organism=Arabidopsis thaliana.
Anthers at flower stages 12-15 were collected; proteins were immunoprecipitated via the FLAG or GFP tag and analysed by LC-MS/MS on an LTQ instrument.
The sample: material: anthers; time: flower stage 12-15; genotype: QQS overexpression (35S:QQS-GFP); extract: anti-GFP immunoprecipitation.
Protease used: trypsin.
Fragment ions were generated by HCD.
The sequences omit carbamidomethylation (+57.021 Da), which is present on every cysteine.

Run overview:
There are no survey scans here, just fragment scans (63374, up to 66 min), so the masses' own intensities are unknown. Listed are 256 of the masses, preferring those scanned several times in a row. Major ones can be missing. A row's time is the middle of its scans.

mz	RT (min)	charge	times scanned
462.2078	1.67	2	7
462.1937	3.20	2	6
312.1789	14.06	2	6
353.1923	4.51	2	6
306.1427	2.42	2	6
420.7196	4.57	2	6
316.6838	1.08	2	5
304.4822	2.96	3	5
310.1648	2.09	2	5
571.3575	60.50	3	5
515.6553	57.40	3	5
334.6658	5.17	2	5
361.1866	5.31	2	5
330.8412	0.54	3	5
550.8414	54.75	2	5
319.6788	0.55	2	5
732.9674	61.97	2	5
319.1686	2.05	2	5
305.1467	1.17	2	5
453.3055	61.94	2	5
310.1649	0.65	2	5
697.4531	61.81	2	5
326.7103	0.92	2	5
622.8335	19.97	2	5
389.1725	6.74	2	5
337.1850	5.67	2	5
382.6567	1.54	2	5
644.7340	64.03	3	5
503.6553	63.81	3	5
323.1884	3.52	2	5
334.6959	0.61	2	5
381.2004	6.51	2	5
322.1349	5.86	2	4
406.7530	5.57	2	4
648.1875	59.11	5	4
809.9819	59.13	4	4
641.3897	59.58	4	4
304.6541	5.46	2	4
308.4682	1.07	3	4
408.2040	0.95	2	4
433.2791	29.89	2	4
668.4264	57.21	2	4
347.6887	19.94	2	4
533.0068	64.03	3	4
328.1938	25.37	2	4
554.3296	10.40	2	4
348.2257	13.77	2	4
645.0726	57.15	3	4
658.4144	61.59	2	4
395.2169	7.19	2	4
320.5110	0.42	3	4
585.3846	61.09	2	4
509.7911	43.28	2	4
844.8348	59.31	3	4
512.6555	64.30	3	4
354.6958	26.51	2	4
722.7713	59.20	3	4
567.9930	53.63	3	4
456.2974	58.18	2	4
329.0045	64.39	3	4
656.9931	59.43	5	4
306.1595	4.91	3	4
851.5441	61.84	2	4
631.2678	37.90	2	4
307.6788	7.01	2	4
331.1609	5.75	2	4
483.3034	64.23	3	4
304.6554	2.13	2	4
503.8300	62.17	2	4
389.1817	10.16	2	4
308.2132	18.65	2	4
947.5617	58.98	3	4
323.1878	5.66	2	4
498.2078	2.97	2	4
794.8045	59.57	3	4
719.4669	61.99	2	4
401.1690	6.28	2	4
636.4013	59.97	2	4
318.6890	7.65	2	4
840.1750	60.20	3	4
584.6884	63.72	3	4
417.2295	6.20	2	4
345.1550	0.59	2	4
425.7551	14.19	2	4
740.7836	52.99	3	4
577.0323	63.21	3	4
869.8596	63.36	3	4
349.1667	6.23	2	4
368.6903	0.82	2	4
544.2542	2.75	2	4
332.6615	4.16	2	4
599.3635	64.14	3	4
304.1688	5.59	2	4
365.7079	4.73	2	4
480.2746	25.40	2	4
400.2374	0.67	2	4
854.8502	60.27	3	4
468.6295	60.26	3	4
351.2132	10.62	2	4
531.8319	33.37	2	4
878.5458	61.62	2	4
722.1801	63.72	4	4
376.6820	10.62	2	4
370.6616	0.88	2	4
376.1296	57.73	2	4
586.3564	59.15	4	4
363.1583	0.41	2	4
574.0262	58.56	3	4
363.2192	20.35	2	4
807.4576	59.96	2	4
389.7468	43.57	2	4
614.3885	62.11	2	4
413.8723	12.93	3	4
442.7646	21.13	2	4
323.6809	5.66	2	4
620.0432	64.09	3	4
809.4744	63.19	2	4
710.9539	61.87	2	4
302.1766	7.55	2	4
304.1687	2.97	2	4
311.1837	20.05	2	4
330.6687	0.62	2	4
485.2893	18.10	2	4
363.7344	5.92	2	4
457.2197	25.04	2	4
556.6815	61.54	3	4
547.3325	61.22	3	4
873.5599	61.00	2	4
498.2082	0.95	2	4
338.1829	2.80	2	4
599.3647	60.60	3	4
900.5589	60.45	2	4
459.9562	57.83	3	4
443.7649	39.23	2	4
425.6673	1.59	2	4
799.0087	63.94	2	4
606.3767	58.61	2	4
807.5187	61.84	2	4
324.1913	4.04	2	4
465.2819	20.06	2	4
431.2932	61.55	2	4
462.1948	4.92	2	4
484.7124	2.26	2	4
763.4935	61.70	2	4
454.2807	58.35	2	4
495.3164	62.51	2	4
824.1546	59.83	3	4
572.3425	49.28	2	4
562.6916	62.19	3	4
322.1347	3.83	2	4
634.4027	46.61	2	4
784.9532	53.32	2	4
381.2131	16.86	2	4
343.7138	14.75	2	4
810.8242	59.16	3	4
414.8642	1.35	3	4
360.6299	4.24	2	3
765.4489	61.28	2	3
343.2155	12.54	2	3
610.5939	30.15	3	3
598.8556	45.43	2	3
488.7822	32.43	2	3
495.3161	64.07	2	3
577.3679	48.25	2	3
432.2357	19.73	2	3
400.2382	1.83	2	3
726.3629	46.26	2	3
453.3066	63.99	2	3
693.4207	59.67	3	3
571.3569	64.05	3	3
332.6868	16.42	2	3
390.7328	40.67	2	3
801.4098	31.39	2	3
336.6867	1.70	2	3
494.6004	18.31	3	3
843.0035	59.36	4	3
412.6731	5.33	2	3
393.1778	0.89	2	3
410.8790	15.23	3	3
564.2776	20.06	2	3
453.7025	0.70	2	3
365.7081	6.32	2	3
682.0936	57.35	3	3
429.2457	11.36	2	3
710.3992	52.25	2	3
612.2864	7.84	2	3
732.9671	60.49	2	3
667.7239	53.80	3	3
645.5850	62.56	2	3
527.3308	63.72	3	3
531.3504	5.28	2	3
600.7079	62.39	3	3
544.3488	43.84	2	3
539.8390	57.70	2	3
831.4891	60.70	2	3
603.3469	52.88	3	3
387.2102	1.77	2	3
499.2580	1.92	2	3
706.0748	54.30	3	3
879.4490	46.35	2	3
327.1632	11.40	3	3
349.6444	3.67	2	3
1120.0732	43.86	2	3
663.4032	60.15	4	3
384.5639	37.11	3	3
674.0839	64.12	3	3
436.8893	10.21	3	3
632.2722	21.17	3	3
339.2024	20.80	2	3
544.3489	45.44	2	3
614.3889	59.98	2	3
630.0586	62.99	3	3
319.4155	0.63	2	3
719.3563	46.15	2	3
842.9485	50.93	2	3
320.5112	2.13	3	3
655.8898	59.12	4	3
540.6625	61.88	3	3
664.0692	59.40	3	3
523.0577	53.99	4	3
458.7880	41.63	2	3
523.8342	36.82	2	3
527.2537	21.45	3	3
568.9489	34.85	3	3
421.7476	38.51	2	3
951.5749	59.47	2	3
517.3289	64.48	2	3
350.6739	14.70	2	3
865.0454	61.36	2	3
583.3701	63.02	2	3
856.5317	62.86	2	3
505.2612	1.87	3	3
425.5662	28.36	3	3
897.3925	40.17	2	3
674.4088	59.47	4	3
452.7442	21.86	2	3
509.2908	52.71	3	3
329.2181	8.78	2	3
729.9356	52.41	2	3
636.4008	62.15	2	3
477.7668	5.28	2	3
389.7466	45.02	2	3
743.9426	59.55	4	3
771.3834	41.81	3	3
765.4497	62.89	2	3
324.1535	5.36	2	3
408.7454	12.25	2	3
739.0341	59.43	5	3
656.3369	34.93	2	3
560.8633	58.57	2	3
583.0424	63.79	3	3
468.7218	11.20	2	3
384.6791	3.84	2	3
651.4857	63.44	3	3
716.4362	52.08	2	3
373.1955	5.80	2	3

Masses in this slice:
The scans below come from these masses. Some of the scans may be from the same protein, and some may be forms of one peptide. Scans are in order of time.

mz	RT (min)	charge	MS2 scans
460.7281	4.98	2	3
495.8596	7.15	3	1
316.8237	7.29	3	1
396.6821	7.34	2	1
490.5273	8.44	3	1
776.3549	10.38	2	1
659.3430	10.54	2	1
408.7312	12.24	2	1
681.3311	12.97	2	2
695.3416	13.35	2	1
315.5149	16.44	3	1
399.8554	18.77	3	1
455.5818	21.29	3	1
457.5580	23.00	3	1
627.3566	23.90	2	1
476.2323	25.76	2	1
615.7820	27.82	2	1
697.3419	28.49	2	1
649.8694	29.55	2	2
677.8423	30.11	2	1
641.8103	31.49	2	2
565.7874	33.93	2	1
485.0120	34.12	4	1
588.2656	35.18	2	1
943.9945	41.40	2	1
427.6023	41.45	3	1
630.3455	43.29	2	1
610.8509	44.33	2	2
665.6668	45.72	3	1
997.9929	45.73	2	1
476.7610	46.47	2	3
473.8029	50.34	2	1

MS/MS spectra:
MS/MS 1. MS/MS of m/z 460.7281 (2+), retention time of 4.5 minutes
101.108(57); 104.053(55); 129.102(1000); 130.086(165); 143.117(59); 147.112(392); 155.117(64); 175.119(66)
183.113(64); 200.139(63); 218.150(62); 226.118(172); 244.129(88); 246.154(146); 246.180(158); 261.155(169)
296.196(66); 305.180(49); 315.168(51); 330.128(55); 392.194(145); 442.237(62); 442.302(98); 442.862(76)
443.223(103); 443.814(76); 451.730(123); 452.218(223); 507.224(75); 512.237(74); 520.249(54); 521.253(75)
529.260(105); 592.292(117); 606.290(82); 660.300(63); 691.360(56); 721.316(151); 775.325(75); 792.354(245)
Peptide matches:
* KADVDMNK	secure
From: Small ribosomal subunit protein uS13z/uS13y/uS13x (RPS18A, P34788)
Matched peaks: {"129.102": "y(1)-H2O", "147.112": "y(1)", "792.354": "y(7)", "452.218": "precursor-NH3^2", "261.155": "y(2)", "130.086": "y(1)-NH3", "721.316": "y(6)", "392.194": "y(3)", "529.260": "b(5)", "244.129": "y(2)-NH3", "606.290": "y(5)", "507.224": "y(4)", "775.325": "y(7)-NH3", "512.237": "b(5)-NH3", "183.113": "b(2)-NH3", "660.300": "b(6)", "200.139": "b(2)", "101.108": "a(1)", "330.128": "DVD internal", "104.053": "imm M", "315.168": "b(3)"}

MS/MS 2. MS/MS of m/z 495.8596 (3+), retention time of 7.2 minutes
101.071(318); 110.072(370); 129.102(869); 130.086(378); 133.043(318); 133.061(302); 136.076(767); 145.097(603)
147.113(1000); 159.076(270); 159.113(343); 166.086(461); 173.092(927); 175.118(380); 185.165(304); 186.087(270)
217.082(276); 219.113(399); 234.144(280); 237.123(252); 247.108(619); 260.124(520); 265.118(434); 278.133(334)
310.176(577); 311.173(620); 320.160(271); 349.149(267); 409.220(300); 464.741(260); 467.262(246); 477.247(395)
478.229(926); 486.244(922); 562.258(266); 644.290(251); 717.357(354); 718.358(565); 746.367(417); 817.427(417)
Peptide matches:
* QYCEM(ox)ESHEEK	uncertain
From: Coatomer subunit delta (At5g05010, Q93Y22), if the peptide is right
Matched peaks: {"147.113": "y(1)", "129.102": "y(1)-H2O", "136.076": "imm Y", "130.086": "y(1)-NH3", "110.072": "imm H", "133.043": "imm C(cam)", "101.071": "a(1)"}

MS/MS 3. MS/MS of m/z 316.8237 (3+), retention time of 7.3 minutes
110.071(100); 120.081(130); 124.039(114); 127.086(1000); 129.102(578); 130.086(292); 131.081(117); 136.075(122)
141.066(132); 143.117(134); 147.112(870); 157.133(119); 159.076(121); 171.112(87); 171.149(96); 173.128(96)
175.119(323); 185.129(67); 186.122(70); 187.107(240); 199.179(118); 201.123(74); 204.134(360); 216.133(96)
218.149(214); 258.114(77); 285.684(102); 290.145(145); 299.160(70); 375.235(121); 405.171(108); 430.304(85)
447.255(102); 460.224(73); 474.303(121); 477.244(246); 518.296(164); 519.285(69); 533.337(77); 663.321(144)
Peptide matches:
* ADVDMNKR	favoured
From: Small ribosomal subunit protein uS13z/uS13y/uS13x (RPS18A, P34788), if the peptide is right
Matched peaks: {"175.119": "y(1)", "663.321": "y(5)", "159.076": "a(2)"}

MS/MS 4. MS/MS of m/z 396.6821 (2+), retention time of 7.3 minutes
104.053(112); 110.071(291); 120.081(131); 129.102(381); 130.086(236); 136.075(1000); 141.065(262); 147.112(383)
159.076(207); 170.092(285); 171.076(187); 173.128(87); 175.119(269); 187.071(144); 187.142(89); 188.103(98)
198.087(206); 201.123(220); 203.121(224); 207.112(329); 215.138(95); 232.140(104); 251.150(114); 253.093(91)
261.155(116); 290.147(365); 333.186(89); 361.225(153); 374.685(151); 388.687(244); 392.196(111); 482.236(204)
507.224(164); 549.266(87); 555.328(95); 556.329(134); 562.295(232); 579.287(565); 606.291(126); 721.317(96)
Against scan 1, this peptide measures about 128.09 Da lighter. Shared peaks include that scan's y(1), y(2), y(3), y(4), y(5) and y(6). Moved by the same mass: scan 1's b(3) to 187.071 (b(2) here).
Peptide matches:
* ADVDMNK	secure
From: Small ribosomal subunit protein uS13z/uS13y/uS13x (RPS18A, P34788)
Matched peaks: {"147.112": "y(1)", "129.102": "y(1)-H2O", "130.086": "y(1)-NH3", "159.076": "a(2)", "507.224": "y(4)", "187.071": "b(2)", "606.291": "y(5)", "261.155": "y(2)", "104.053": "imm M", "392.196": "y(3)", "721.317": "y(6)"}

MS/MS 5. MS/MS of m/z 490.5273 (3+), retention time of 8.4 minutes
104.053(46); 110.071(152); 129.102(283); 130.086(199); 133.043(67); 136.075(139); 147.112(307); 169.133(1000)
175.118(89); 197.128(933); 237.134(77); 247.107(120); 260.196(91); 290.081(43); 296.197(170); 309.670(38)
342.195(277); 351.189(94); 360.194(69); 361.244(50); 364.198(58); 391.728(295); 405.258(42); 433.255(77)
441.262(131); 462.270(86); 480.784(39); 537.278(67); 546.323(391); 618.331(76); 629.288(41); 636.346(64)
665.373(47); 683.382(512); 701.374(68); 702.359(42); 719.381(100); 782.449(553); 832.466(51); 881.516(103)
Peptide matches:
* QYCEMESHEEK	uncertain
From: Coatomer subunit delta (At5g05010, Q93Y22), if the peptide is right
Matched peaks: {"147.112": "y(1)", "129.102": "y(1)-H2O", "130.086": "y(1)-NH3", "110.071": "imm H", "136.075": "imm Y", "133.043": "imm C(cam)", "104.053": "imm M", "629.288": "y(5)"}

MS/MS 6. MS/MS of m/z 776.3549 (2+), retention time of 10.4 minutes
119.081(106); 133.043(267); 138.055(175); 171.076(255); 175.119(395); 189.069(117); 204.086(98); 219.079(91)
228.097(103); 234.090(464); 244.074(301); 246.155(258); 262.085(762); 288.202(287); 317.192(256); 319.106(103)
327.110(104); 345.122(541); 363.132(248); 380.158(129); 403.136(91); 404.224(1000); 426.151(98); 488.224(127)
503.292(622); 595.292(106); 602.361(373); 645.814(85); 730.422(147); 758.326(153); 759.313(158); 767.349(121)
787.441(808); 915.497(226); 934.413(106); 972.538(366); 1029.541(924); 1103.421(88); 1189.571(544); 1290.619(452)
Peptide matches:
* CTTCGGQGQVVSAAR	secure
From: Chaperone protein dnaJ A6, chloroplastic (DJA6, Q9SJZ7)
Matched peaks: {"404.224": "y(4)", "1029.541": "y(11)", "787.441": "y(8)", "262.085": "b(2)", "503.292": "y(5)", "1189.571": "y(12)", "345.122": "b(3)-H2O", "234.090": "a(2)", "1290.619": "y(13)", "175.119": "y(1)", "602.361": "y(6)", "244.074": "b(2)-H2O", "133.043": "a(1)", "246.155": "y(2)", "317.192": "y(3)", "363.132": "b(3)", "915.497": "y(9)", "730.422": "y(7)", "767.349": "precursor-H2O^2", "595.292": "y(12)^2", "319.106": "TCG internal", "403.136": "CGGQ internal", "645.814": "y(13)^2"}

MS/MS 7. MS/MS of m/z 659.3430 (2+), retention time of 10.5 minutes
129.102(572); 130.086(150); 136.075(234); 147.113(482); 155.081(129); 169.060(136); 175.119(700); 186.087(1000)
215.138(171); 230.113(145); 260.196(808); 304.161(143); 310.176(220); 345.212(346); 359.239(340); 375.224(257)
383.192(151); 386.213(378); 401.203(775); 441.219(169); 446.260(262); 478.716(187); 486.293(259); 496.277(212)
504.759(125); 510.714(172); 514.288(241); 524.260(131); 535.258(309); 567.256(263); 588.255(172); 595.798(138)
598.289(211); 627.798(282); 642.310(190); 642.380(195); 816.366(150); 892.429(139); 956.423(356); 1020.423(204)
Peptide matches:
* KDAAEHTLAAYK	uncertain
From: 14-3-3-like protein GF14 omega (GRF2, Q01525), if the peptide is right
Matched peaks: {"129.102": "y(1)-H2O", "147.113": "y(1)", "136.075": "imm Y", "310.176": "y(2)", "130.086": "y(1)-NH3", "504.759": "b(10)^2"}

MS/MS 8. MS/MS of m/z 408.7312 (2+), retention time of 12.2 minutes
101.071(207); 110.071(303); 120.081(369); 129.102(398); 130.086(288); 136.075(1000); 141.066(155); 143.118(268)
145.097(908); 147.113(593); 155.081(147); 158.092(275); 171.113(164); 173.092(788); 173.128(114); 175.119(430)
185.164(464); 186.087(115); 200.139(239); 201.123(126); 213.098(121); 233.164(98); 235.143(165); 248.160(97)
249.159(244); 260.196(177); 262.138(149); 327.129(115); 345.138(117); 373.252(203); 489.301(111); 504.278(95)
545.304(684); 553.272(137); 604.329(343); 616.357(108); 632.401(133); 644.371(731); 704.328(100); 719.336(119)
Peptide matches:
* TAVGDVVR	secure
From: T-complex protein 1 subunit eta (CCT7, Q9SF16)
Matched peaks: {"145.097": "a(2)", "173.092": "b(2)", "644.371": "y(6)", "545.304": "y(5)", "175.119": "y(1)", "158.092": "y(1)-NH3", "373.252": "y(3)", "155.081": "b(2)-H2O"}

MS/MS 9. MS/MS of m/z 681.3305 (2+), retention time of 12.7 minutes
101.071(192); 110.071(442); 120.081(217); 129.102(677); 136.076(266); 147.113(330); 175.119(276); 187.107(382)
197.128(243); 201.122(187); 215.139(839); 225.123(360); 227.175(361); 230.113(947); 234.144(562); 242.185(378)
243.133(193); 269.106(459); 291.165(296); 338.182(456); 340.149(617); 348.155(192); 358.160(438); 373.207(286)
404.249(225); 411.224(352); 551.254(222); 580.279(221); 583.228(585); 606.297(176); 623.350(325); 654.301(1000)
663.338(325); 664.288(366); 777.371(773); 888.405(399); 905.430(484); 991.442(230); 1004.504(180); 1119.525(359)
Peptide matches:
* ELDVQSDQNVSK	secure
From: hypothetical protein (AT9943_LOCUS18768, A0A7G2F6F4)
Matched peaks: {"215.139": "a(2)", "777.371": "y(7)", "129.102": "y(1)-H2O", "340.149": "b(3)-H2O", "234.144": "y(2)", "905.430": "y(8)", "358.160": "b(3)", "888.405": "y(8)-NH3", "187.107": "VS internal", "225.123": "b(2)-H2O", "1119.525": "y(10)", "147.113": "y(1)", "243.133": "b(2)", "101.071": "imm Q", "1004.504": "y(9)"}

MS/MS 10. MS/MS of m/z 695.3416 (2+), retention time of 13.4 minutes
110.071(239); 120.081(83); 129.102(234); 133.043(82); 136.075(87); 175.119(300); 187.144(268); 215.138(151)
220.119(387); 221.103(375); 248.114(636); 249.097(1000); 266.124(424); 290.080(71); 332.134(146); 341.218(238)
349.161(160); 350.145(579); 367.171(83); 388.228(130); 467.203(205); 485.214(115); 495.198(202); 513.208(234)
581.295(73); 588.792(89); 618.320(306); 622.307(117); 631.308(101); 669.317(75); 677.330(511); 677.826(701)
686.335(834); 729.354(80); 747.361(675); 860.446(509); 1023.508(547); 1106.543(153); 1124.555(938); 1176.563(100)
Peptide matches:
* QHTYIETENVR	secure
From: Coatomer subunit delta (At5g05010, Q93Y22)
Matched peaks: {"249.097": "b(2)-NH3", "1124.555": "y(9)", "686.335": "precursor-H2O^2", "747.361": "y(6)", "248.114": "b(2)-H2O", "350.145": "b(3)-NH3", "1023.508": "y(8)", "860.446": "y(7)", "266.124": "b(2)", "618.320": "y(5)", "175.119": "y(1)", "110.071": "imm H", "513.208": "b(4)-NH3", "349.161": "b(3)-H2O", "1106.543": "y(9)-H2O", "388.228": "y(3)", "622.307": "y(10)-H2O^2", "631.308": "y(10)^2", "136.075": "imm Y", "367.171": "b(3)", "729.354": "y(6)-H2O"}

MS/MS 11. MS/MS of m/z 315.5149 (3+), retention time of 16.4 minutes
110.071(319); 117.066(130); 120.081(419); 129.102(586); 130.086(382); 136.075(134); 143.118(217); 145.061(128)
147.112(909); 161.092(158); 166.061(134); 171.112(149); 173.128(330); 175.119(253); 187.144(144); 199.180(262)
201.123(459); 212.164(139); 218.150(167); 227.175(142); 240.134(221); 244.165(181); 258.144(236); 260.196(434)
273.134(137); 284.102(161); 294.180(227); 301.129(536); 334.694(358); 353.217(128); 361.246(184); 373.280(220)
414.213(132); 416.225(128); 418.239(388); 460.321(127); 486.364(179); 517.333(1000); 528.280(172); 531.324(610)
Peptide matches:
* IYHLGVSR	secure
From: Uracil phosphoribosyltransferase, chloroplastic (UPP, Q9M336)
Matched peaks: {"531.324": "y(5)", "418.239": "y(4)", "334.694": "y(6)^2", "110.071": "imm H", "175.119": "y(1)", "136.075": "imm Y", "414.213": "b(3)", "416.225": "y(7)^2"}

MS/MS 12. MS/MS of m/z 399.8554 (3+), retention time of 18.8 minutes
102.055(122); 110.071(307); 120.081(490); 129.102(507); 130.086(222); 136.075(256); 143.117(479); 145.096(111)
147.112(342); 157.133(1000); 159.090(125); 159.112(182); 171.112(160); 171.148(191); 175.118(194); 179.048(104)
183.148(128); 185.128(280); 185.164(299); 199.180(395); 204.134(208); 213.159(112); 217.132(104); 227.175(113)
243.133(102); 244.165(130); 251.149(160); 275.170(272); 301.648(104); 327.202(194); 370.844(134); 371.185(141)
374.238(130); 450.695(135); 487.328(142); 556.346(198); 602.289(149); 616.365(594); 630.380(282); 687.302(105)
Peptide matches:
* SPLHWDDAEK	uncertain
From: Protein LUTEIN DEFICIENT 5, chloroplastic (CYP97A3, Q93VK5), if the peptide is right
Matched peaks: {"129.102": "y(1)-H2O", "147.112": "y(1)", "110.071": "imm H", "130.086": "y(1)-NH3", "450.695": "y(7)^2", "370.844": "y(9)^3", "159.090": "imm W", "102.055": "imm E"}

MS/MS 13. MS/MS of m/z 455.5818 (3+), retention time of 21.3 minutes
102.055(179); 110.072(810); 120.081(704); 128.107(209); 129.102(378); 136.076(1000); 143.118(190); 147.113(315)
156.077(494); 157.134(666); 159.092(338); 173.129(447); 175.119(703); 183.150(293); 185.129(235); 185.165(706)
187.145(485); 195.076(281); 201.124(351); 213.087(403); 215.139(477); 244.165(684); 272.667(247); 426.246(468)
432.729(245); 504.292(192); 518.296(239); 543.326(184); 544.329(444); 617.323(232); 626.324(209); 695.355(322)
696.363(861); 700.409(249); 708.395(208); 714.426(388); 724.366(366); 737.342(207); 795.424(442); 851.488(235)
Peptide matches:
* IEDGVHAQNLIR	probable
From: T-complex protein 1 subunit eta (CCT7, Q9SF16)
Matched peaks: {"110.072": "imm H", "175.119": "y(1)", "215.139": "a(2)", "426.246": "y(7)^2", "714.426": "y(6)", "851.488": "y(7)", "617.323": "y(11)-H2O^2", "626.324": "y(11)^2", "504.292": "y(9)^2", "102.055": "imm E"}

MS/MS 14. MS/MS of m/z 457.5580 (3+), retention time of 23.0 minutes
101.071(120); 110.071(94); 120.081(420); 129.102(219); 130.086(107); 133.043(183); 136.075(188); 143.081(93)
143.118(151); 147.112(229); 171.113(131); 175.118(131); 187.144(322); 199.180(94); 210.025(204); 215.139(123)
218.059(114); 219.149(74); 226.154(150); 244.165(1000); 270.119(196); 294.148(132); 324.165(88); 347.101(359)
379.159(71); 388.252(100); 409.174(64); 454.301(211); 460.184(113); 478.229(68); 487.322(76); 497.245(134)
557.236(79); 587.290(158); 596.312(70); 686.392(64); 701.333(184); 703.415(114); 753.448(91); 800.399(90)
Peptide matches:
* YSQVVSNALDM(ox)K	probable
From: Small ribosomal subunit protein uS13z/uS13y/uS13x (RPS18A, P34788)
Matched peaks: {"147.112": "y(1)", "129.102": "y(1)-H2O", "136.075": "imm Y", "294.148": "y(2)", "101.071": "imm Q", "130.086": "y(1)-NH3", "379.159": "b(3)", "478.229": "b(4)", "409.174": "y(3)"}
Looks chimeric with: CGEIPIPK [z=2] - b(2) 218.059, y(2) 244.165, b(3) 347.101, y(4) 454.301, b(4) 460.184, b(5) 557.236, y(7) 753.448

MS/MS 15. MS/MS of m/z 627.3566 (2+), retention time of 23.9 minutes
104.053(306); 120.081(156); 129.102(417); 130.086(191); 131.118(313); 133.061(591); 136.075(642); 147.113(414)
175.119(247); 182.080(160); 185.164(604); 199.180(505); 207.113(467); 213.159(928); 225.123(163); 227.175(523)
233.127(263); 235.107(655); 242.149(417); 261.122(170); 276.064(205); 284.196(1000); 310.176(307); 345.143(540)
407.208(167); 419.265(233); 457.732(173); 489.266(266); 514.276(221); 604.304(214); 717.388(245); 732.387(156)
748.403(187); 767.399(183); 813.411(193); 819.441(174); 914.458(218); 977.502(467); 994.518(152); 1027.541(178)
Peptide matches:
* LLLTHDIATEK	probable
From: Pyruvate dehydrogenase E1 component subunit alpha-2, mitochondrial (IAR4, Q8H1Y0)
Matched peaks: {"227.175": "b(2)", "199.180": "a(2)", "129.102": "y(1)-H2O", "147.113": "y(1)", "514.276": "y(9)^2", "914.458": "y(8)", "813.411": "y(7)", "130.086": "y(1)-NH3", "1027.541": "y(9)", "457.732": "y(8)^2", "407.208": "y(7)^2"}

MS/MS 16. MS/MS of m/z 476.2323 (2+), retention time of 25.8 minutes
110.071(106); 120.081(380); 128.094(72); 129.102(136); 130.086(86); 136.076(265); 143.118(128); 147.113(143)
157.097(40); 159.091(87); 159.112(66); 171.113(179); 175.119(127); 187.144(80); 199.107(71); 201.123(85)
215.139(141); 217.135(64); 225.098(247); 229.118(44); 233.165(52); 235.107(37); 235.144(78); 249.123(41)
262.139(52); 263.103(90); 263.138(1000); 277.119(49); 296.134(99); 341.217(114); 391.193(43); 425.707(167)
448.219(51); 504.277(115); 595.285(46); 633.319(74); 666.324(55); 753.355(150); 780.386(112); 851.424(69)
Peptide matches:
* TPSAFWDK	secure
From: Long chain acyl-CoA synthetase 7, peroxisomal (LACS7, Q8LKS5)
Matched peaks: {"120.081": "imm F", "171.113": "a(2)", "425.707": "y(7)^2", "753.355": "y(6)", "147.113": "y(1)", "129.102": "y(1)-H2O", "159.091": "imm W", "130.086": "y(1)-NH3", "199.107": "b(2)", "666.324": "y(5)", "262.139": "y(2)", "448.219": "y(3)", "595.285": "y(4)"}

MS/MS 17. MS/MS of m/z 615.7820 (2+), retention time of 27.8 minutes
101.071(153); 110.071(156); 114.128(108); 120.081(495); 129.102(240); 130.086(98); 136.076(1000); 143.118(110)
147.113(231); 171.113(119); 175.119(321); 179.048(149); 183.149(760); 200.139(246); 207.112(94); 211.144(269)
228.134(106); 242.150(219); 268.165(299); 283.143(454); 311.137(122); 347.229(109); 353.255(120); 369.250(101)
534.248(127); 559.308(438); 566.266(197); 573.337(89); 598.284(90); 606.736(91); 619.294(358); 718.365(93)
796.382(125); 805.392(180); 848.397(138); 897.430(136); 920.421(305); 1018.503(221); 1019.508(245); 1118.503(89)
Peptide matches:
* YFVDSDEISR	probable
From: Protein COFACTOR ASSEMBLY OF COMPLEX C SUBUNIT B CCB4, chloroplastic (CCB4, Q6NQK9)
Matched peaks: {"136.076": "imm Y", "120.081": "imm F", "283.143": "a(2)", "619.294": "y(5)", "175.119": "y(1)", "920.421": "y(8)", "534.248": "y(9)^2", "311.137": "b(2)"}

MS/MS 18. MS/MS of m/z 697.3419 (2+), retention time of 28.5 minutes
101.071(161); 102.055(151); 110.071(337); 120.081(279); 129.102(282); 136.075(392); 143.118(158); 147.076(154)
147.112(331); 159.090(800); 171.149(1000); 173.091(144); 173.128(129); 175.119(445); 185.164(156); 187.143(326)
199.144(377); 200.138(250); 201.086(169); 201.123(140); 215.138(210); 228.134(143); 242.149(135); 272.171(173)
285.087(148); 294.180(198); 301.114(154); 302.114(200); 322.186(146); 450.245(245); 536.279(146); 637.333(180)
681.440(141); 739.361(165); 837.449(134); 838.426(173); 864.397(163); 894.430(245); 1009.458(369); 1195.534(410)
Peptide matches:
* VVWDEQTNQFK	secure
From: Ribosome biogenesis regulatory protein homolog (At2g37990, Q9SH88)
Matched peaks: {"171.149": "a(2)", "159.090": "imm W", "1195.534": "y(9)", "199.144": "b(2)", "1009.458": "y(8)", "147.112": "y(1)", "129.102": "y(1)-H2O", "120.081": "imm F", "894.430": "y(7)", "302.114": "WD internal", "294.180": "y(2)", "637.333": "y(5)", "101.071": "imm Q", "102.055": "imm E", "536.279": "y(4)"}

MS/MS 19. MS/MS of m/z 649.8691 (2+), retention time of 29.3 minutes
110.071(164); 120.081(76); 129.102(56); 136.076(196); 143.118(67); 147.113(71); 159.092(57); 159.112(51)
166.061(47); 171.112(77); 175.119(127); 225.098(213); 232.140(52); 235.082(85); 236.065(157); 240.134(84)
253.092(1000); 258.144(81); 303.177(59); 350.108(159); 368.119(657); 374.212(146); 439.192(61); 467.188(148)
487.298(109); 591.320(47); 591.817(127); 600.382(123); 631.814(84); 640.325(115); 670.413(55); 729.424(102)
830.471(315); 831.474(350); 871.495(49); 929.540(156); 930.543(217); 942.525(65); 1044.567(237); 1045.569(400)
Peptide matches:
* VASVASNPVDVIK	probable
From: Mitochondrial uncoupling protein 5 (PUMP5, Q9SJY5) (or a close relative)
Matched peaks: {"591.817": "y(12)-NH3^2", "240.134": "b(3)-H2O", "258.144": "b(3)", "171.112": "b(2)", "147.113": "y(1)", "143.118": "a(2)", "942.525": "y(9)", "129.102": "y(1)-H2O", "670.413": "y(6)", "871.495": "y(8)"}

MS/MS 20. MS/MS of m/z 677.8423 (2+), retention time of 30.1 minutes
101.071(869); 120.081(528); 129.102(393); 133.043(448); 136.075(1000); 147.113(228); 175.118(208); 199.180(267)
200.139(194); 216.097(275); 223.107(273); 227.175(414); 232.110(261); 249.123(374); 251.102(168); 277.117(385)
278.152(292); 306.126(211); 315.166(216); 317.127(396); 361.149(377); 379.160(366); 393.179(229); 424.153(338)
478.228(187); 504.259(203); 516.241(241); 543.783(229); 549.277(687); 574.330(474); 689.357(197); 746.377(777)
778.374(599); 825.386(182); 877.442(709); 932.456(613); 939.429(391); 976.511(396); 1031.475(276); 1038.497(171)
Compared with scan 14, this peptide measures about 15.98 Da lighter. Recurring here: that scan's b(3), b(4) and y(1).
Peptide matches:
* YSQVVSNALDMK	probable
From: Small ribosomal subunit protein uS13z/uS13y/uS13x (RPS18A, P34788)
Matched peaks: {"136.075": "imm Y", "101.071": "imm Q", "877.442": "y(8)", "778.374": "b(7)", "976.511": "y(9)", "129.102": "y(1)-H2O", "361.149": "b(3)-H2O", "379.160": "b(3)", "278.152": "y(2)", "223.107": "a(2)", "393.179": "y(3)", "543.783": "y(10)-H2O^2", "147.113": "y(1)", "315.166": "SQV internal", "478.228": "b(4)", "251.102": "b(2)"}
Looks chimeric with: FEM(ox)WGDGLQTR [z=2] - y(1) 175.118, b(2) 277.117, b(3) 424.153, y(5) 574.330, y(6) 689.357, y(7) 746.377, y(8) 932.456

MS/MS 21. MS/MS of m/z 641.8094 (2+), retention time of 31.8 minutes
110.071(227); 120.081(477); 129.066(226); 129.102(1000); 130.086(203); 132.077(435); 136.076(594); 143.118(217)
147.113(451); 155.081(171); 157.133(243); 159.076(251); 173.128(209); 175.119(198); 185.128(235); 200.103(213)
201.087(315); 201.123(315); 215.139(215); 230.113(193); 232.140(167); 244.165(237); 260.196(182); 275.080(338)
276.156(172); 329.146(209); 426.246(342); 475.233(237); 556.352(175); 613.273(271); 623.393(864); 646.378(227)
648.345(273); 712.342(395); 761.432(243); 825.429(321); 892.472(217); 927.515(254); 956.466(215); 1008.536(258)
Peptide matches:
* NCTNFGSLIEK	probable
From: Uncharacterized protein At2g46100 (O82358)
Matched peaks: {"129.102": "y(1)-H2O", "120.081": "imm F", "147.113": "y(1)", "275.080": "b(2)", "1008.536": "y(9)", "646.378": "y(6)", "130.086": "y(1)-NH3", "276.156": "y(2)"}
Looks chimeric with: AGAEMLVM(ox)AYGR [z=2] - b(2) 129.066, y(1) 175.119, b(3) 200.103, y(2) 232.140, b(4) 329.146, y(5) 613.273, y(6) 712.342, y(7) 825.429, y(8) 956.466

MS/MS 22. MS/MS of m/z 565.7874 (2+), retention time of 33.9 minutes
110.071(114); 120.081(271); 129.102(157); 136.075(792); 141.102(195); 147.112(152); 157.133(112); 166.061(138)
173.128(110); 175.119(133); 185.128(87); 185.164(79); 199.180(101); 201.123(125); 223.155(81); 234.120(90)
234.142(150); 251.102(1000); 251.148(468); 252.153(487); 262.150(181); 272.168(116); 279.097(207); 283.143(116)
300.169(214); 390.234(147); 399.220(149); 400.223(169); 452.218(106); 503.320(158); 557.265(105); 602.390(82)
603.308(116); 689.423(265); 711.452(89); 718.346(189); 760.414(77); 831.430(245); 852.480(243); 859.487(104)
Peptide matches:
* DYYSVLGVSK	secure
From: Chaperone protein dnaJ A6, chloroplastic (DJA6, Q9SJZ7) (or a close relative)
Matched peaks: {"251.102": "a(2)", "136.075": "imm Y", "689.423": "y(7)", "852.480": "y(8)", "279.097": "b(2)", "503.320": "y(5)", "129.102": "y(1)-H2O", "147.112": "y(1)", "234.142": "y(2)", "390.234": "y(4)", "602.390": "y(6)"}

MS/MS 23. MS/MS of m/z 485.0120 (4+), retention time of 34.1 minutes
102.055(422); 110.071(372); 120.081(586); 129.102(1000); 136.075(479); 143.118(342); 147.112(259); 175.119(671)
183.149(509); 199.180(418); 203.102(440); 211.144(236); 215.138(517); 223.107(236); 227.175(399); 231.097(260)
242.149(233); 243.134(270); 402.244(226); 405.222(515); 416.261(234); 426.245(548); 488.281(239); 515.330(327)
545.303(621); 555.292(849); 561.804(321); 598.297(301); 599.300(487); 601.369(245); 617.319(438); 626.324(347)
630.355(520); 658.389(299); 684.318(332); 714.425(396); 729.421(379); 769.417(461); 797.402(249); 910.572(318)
Compared with scan 13, this peptide measures about 572.30 Da heavier. Shared peaks include scan 13's y(1), y(6), y(7)^2 and y(11)^2.
Peptide matches:
* EAKPFIEDGVHAQNLIR	probable
From: T-complex protein 1 subunit eta (CCT7, Q9SF16)
Matched peaks: {"555.292": "b(5)-H2O", "175.119": "y(1)", "120.081": "imm F", "426.245": "y(7)^2", "617.319": "y(11)-H2O^2", "102.055": "a(1)", "714.425": "y(6)", "110.071": "imm H", "626.324": "y(11)^2", "515.330": "y(4)", "561.804": "y(10)^2"}

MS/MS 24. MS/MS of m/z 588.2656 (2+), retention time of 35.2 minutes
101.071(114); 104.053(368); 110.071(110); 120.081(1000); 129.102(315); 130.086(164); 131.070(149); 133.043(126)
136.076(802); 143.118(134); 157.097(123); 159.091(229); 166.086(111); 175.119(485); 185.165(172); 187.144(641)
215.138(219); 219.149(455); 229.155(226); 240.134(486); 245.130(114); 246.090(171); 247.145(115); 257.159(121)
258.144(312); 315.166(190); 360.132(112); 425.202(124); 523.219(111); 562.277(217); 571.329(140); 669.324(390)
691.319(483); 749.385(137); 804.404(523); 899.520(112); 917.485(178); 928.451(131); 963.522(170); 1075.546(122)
Peptide matches:
* MNNFPFYDK	secure
From: U1 small nuclear ribonucleoprotein A (U1A, Q39244)
Matched peaks: {"120.081": "imm F", "136.076": "imm Y", "669.324": "y(5)", "104.053": "imm M", "129.102": "y(1)-H2O", "246.090": "b(2)", "130.086": "y(1)-NH3", "425.202": "y(3)", "360.132": "b(3)", "523.219": "PFYD internal"}

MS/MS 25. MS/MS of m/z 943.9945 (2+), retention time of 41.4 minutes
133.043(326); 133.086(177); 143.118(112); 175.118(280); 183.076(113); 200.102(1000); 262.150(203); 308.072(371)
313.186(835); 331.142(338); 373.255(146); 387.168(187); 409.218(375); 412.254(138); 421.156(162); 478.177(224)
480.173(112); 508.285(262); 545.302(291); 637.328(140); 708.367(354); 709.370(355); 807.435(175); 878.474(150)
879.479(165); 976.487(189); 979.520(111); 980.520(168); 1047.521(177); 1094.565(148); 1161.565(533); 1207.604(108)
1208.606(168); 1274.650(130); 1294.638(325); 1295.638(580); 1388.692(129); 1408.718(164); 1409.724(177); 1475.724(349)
Relative to scan 8, the neutral mass is about 1070.53 Da heavier. Recurring here: scan 8's y(1), y(3) and y(5).
Peptide matches:
* AQLVSNINACTAVGDVVR	secure
From: T-complex protein 1 subunit eta (CCT7, Q9SF16)
Matched peaks: {"200.102": "b(2)", "313.186": "b(3)", "1161.565": "y(11)", "1475.724": "y(14)", "133.043": "imm C(cam)", "545.302": "y(5)", "175.118": "y(1)", "976.487": "y(9)", "1047.521": "y(10)", "373.255": "y(3)", "412.254": "b(4)", "1274.650": "y(12)", "1388.692": "y(13)", "183.076": "b(2)-NH3"}
Looks chimeric with: AVCM(ox)ISNNTAVAEVFSR [z=2] - y(2) 262.150, b(3) 331.142, y(3) 409.218, b(4) 478.177, y(4) 508.285, y(5) 637.328, y(6) 708.367, y(7) 807.435, y(8) 878.474, y(9) 979.520, y(11) 1207.604, y(12) 1294.638

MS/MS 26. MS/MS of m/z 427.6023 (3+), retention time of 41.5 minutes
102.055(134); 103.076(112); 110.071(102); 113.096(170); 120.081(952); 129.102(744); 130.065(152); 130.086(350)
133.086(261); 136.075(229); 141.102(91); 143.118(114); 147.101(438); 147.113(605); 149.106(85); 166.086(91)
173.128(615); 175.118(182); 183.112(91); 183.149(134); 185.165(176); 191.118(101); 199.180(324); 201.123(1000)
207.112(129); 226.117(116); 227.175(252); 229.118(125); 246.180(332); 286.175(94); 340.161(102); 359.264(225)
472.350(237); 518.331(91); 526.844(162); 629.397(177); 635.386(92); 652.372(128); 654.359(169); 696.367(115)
Peptide matches:
* DLKPQNLLLVK	secure
From: Cyclin-dependent kinase B1-1 (CDKB1-1, P25859)
Matched peaks: {"201.123": "a(2)", "129.102": "y(1)-H2O", "147.113": "y(1)", "130.086": "y(1)-NH3", "246.180": "y(2)", "472.350": "y(4)", "359.264": "y(3)", "526.844": "y(9)^2", "229.118": "b(2)", "696.367": "b(6)", "340.161": "PQN internal", "518.331": "y(9)-NH3^2"}

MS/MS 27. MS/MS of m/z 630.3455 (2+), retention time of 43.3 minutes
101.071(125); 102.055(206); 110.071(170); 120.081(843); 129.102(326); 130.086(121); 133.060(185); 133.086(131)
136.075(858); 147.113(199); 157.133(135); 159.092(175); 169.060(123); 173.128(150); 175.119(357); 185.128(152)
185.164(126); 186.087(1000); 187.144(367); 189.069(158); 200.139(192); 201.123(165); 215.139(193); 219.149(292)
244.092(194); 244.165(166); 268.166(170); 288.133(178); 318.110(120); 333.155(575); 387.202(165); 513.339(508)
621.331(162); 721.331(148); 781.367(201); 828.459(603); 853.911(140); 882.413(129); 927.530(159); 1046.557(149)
Peptide matches:
* ANFVWEPAVVK	secure
From: T-complex protein 1 subunit eta (CCT7, Q9SF16)
Matched peaks: {"186.087": "b(2)", "120.081": "imm F", "828.459": "y(7)", "333.155": "b(3)", "513.339": "y(5)", "129.102": "y(1)-H2O", "102.055": "imm E", "147.113": "y(1)", "159.092": "imm W", "268.166": "PAV internal", "621.331": "precursor-H2O^2", "927.530": "y(8)", "169.060": "b(2)-NH3", "130.086": "y(1)-NH3"}

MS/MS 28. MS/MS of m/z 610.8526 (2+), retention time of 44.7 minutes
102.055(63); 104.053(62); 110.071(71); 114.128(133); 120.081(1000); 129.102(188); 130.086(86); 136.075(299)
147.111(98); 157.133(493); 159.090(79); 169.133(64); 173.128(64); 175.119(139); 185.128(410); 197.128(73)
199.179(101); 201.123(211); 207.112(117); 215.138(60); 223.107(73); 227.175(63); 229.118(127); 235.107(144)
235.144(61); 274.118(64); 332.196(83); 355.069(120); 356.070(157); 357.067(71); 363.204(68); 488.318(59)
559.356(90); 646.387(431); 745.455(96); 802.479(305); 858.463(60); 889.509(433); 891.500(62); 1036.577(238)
Peptide matches:
* ALFSGVSATVLR	secure
From: Mitochondrial uncoupling protein 5 (PUMP5, Q9SJY5)
Matched peaks: {"120.081": "imm F", "157.133": "a(2)", "889.509": "y(9)", "646.387": "y(6)", "185.128": "b(2)", "802.479": "y(8)", "1036.577": "y(10)", "201.123": "TV internal", "235.107": "FS internal", "175.119": "y(1)", "207.112": "FS-CO internal", "745.455": "y(7)", "559.356": "y(5)", "332.196": "b(3)", "173.128": "TV-CO internal", "488.318": "y(4)"}

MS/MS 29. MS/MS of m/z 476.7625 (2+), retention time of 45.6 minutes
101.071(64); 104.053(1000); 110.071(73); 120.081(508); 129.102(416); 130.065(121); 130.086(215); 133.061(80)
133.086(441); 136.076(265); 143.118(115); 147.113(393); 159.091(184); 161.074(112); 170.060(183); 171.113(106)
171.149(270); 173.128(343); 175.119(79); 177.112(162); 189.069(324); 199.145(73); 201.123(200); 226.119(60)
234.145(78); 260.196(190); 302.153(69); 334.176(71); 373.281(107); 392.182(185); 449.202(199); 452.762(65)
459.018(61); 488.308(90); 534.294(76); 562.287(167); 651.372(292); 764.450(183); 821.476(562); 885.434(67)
Peptide matches:
* MGLYDIIK	secure
From: Mitochondrial uncoupling protein 5 (PUMP5, Q9SJY5)
Matched peaks: {"104.053": "imm M", "821.476": "y(7)", "129.102": "y(1)-H2O", "147.113": "y(1)", "189.069": "b(2)", "651.372": "y(5)", "136.076": "imm Y", "130.086": "y(1)-NH3", "449.202": "GLYD internal", "260.196": "y(2)", "392.182": "LYD internal", "764.450": "y(6)", "143.118": "GL-CO internal", "161.074": "a(2)", "373.281": "y(3)", "171.113": "GL internal", "488.308": "y(4)", "334.176": "GLY internal", "302.153": "b(3)"}

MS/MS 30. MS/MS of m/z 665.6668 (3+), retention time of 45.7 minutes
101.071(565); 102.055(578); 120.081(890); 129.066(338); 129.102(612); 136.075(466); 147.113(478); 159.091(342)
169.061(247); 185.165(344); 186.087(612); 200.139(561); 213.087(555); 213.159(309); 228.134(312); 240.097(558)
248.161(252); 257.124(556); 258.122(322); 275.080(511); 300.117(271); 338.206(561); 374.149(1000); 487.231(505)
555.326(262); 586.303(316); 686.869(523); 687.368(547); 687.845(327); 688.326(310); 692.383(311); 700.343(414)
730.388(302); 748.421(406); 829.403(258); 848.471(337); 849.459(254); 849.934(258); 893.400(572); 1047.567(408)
Peptide matches:
* GQAWVVFDNTESASTAIAK	uncertain
From: U1 small nuclear ribonucleoprotein A (U1A, Q39244), if the peptide is right
Matched peaks: {"120.081": "imm F", "129.102": "y(1)-H2O", "186.087": "b(2)", "102.055": "imm E", "101.071": "imm Q", "200.139": "y(2)-H2O", "240.097": "b(3)-NH3", "257.124": "b(3)", "147.113": "y(1)", "748.421": "y(8)", "159.091": "imm W", "169.061": "b(2)-NH3"}
Looks chimeric with: CNVLVNIEQQSPDIAQGVHGHLTK [z=4] - y(2) 248.161, b(2) 275.080, b(3) 374.149, b(4) 487.231, y(5) 555.326, b(5) 586.303, y(6) 692.383, b(6) 700.343, y(8) 848.471, y(10) 1047.567

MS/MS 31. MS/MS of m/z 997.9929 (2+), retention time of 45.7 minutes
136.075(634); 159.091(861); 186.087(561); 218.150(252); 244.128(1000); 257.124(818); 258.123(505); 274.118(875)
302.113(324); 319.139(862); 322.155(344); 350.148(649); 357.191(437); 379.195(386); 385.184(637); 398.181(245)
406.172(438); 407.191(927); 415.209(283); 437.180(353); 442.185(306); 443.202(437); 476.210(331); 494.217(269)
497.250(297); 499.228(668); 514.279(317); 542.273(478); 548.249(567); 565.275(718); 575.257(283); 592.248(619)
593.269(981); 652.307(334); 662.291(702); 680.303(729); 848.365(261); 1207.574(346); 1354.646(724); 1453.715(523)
Peptide matches:
* GQAWVVFDNTESASTAIAK	probable
From: U1 small nuclear ribonucleoprotein A (U1A, Q39244)
Matched peaks: {"159.091": "imm W", "257.124": "b(3)", "1354.646": "y(13)", "186.087": "b(2)", "1453.715": "y(14)", "542.273": "b(5)", "443.202": "b(4)", "357.191": "AWV internal", "1207.574": "y(12)", "476.210": "VFDN internal", "514.279": "a(5)", "415.209": "a(4)", "218.150": "y(2)"}

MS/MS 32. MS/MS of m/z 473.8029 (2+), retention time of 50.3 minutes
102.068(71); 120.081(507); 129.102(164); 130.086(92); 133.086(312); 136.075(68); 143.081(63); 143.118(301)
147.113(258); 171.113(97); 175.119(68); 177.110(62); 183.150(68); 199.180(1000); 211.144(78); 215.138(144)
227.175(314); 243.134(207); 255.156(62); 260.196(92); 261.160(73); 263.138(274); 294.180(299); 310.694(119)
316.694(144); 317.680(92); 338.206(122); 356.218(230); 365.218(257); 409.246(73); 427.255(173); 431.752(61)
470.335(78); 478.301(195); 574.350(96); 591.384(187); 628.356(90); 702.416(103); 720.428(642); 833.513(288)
Peptide matches:
* ILEILAFK	secure
From: U1 small nuclear ribonucleoprotein A (U1A, Q39244)
Matched peaks: {"199.180": "a(2)", "720.428": "y(6)", "120.081": "imm F", "227.175": "b(2)", "294.180": "y(2)", "833.513": "y(7)", "147.113": "y(1)", "365.218": "y(3)", "356.218": "b(3)", "243.134": "LE internal", "478.301": "y(4)", "591.384": "y(5)", "427.255": "EILA internal", "129.102": "y(1)-H2O", "215.138": "LE-CO internal", "338.206": "b(3)-H2O", "702.416": "y(6)-H2O", "130.086": "y(1)-NH3"}

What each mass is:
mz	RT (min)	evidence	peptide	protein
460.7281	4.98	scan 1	KADVDMNK	RPS18A
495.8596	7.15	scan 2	QYCEM(ox)ESHEEK (uncertain)	At5g05010, if the peptide is right
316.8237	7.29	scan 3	ADVDMNKR (uncertain)	RPS18A, if the peptide is right
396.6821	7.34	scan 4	ADVDMNK	RPS18A
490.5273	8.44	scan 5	QYCEMESHEEK (uncertain)	At5g05010, if the peptide is right
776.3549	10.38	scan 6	CTTCGGQGQVVSAAR	DJA6
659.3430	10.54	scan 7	KDAAEHTLAAYK (uncertain)	GRF2, if the peptide is right
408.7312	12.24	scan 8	TAVGDVVR	CCT7
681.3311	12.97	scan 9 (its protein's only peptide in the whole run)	ELDVQSDQNVSK	hypothetical protein (A0A7G2F6F4) (rests on one peptide)
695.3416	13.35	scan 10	QHTYIETENVR	At5g05010
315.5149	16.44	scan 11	IYHLGVSR	UPP
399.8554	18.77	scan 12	SPLHWDDAEK (uncertain)	CYP97A3, if the peptide is right
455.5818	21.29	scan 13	IEDGVHAQNLIR	CCT7
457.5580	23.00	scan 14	YSQVVSNALDM(ox)K	RPS18A
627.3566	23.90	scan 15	LLLTHDIATEK	IAR4
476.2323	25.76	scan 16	TPSAFWDK	LACS7
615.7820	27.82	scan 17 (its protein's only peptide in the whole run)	YFVDSDEISR	CCB4 (rests on one peptide)
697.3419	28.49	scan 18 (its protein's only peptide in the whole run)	VVWDEQTNQFK	At2g37990 (rests on one peptide)
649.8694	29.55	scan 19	VASVASNPVDVIK	PUMP5 (or a close relative)
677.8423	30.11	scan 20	YSQVVSNALDMK	RPS18A
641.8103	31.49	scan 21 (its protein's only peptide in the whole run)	NCTNFGSLIEK	Uncharacterized protein At2g46100 (O82358) (rests on one peptide)
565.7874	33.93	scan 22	DYYSVLGVSK	DJA6 (or a close relative)
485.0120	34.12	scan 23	EAKPFIEDGVHAQNLIR	CCT7
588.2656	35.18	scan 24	MNNFPFYDK	U1A
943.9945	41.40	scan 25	AQLVSNINACTAVGDVVR	CCT7
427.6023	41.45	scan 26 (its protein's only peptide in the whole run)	DLKPQNLLLVK	CDKB1-1 (rests on one peptide)
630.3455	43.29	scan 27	ANFVWEPAVVK	CCT7
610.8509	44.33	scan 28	ALFSGVSATVLR	PUMP5
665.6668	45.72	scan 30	GQAWVVFDNTESASTAIAK (uncertain)	U1A, if the peptide is right
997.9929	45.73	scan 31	GQAWVVFDNTESASTAIAK	U1A
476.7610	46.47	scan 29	MGLYDIIK	PUMP5
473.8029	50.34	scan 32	ILEILAFK	U1A

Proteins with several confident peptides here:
- Scans 1, 4, 14 and 20: 3 peptides of Small ribosomal subunit protein uS13z/uS13y/uS13x (RPS18A, P34788). These scans cover residues 47-54 and 95-106 of its 152 residues. Scan 3 may belong here too.
- Scans 6 and 22: 2 peptides of Chaperone protein dnaJ A6, chloroplastic (DJA6, Q9SJZ7). These scans cover residues 86-95 and 241-255 of its 442 residues. 1 of the peptides could also come from a close relative.
- Scans 8, 13, 23, 25 and 27: 5 peptides of T-complex protein 1 subunit eta (CCT7, Q9SF16). These scans cover residues 23-40, 110-126 and 495-505 of its 557 residues.
- Scans 19, 28 and 29: 3 peptides of Mitochondrial uncoupling protein 5 (PUMP5, Q9SJY5). These scans cover residues 79-90, 99-106 and 232-244 of its 313 residues. 1 of the peptides could also come from a close relative.
- Scans 24, 31 and 32: 3 peptides of U1 small nuclear ribonucleoprotein A (U1A, Q39244). These scans cover residues 48-55 and 61-88 of its 250 residues. Scan 30 may belong here too.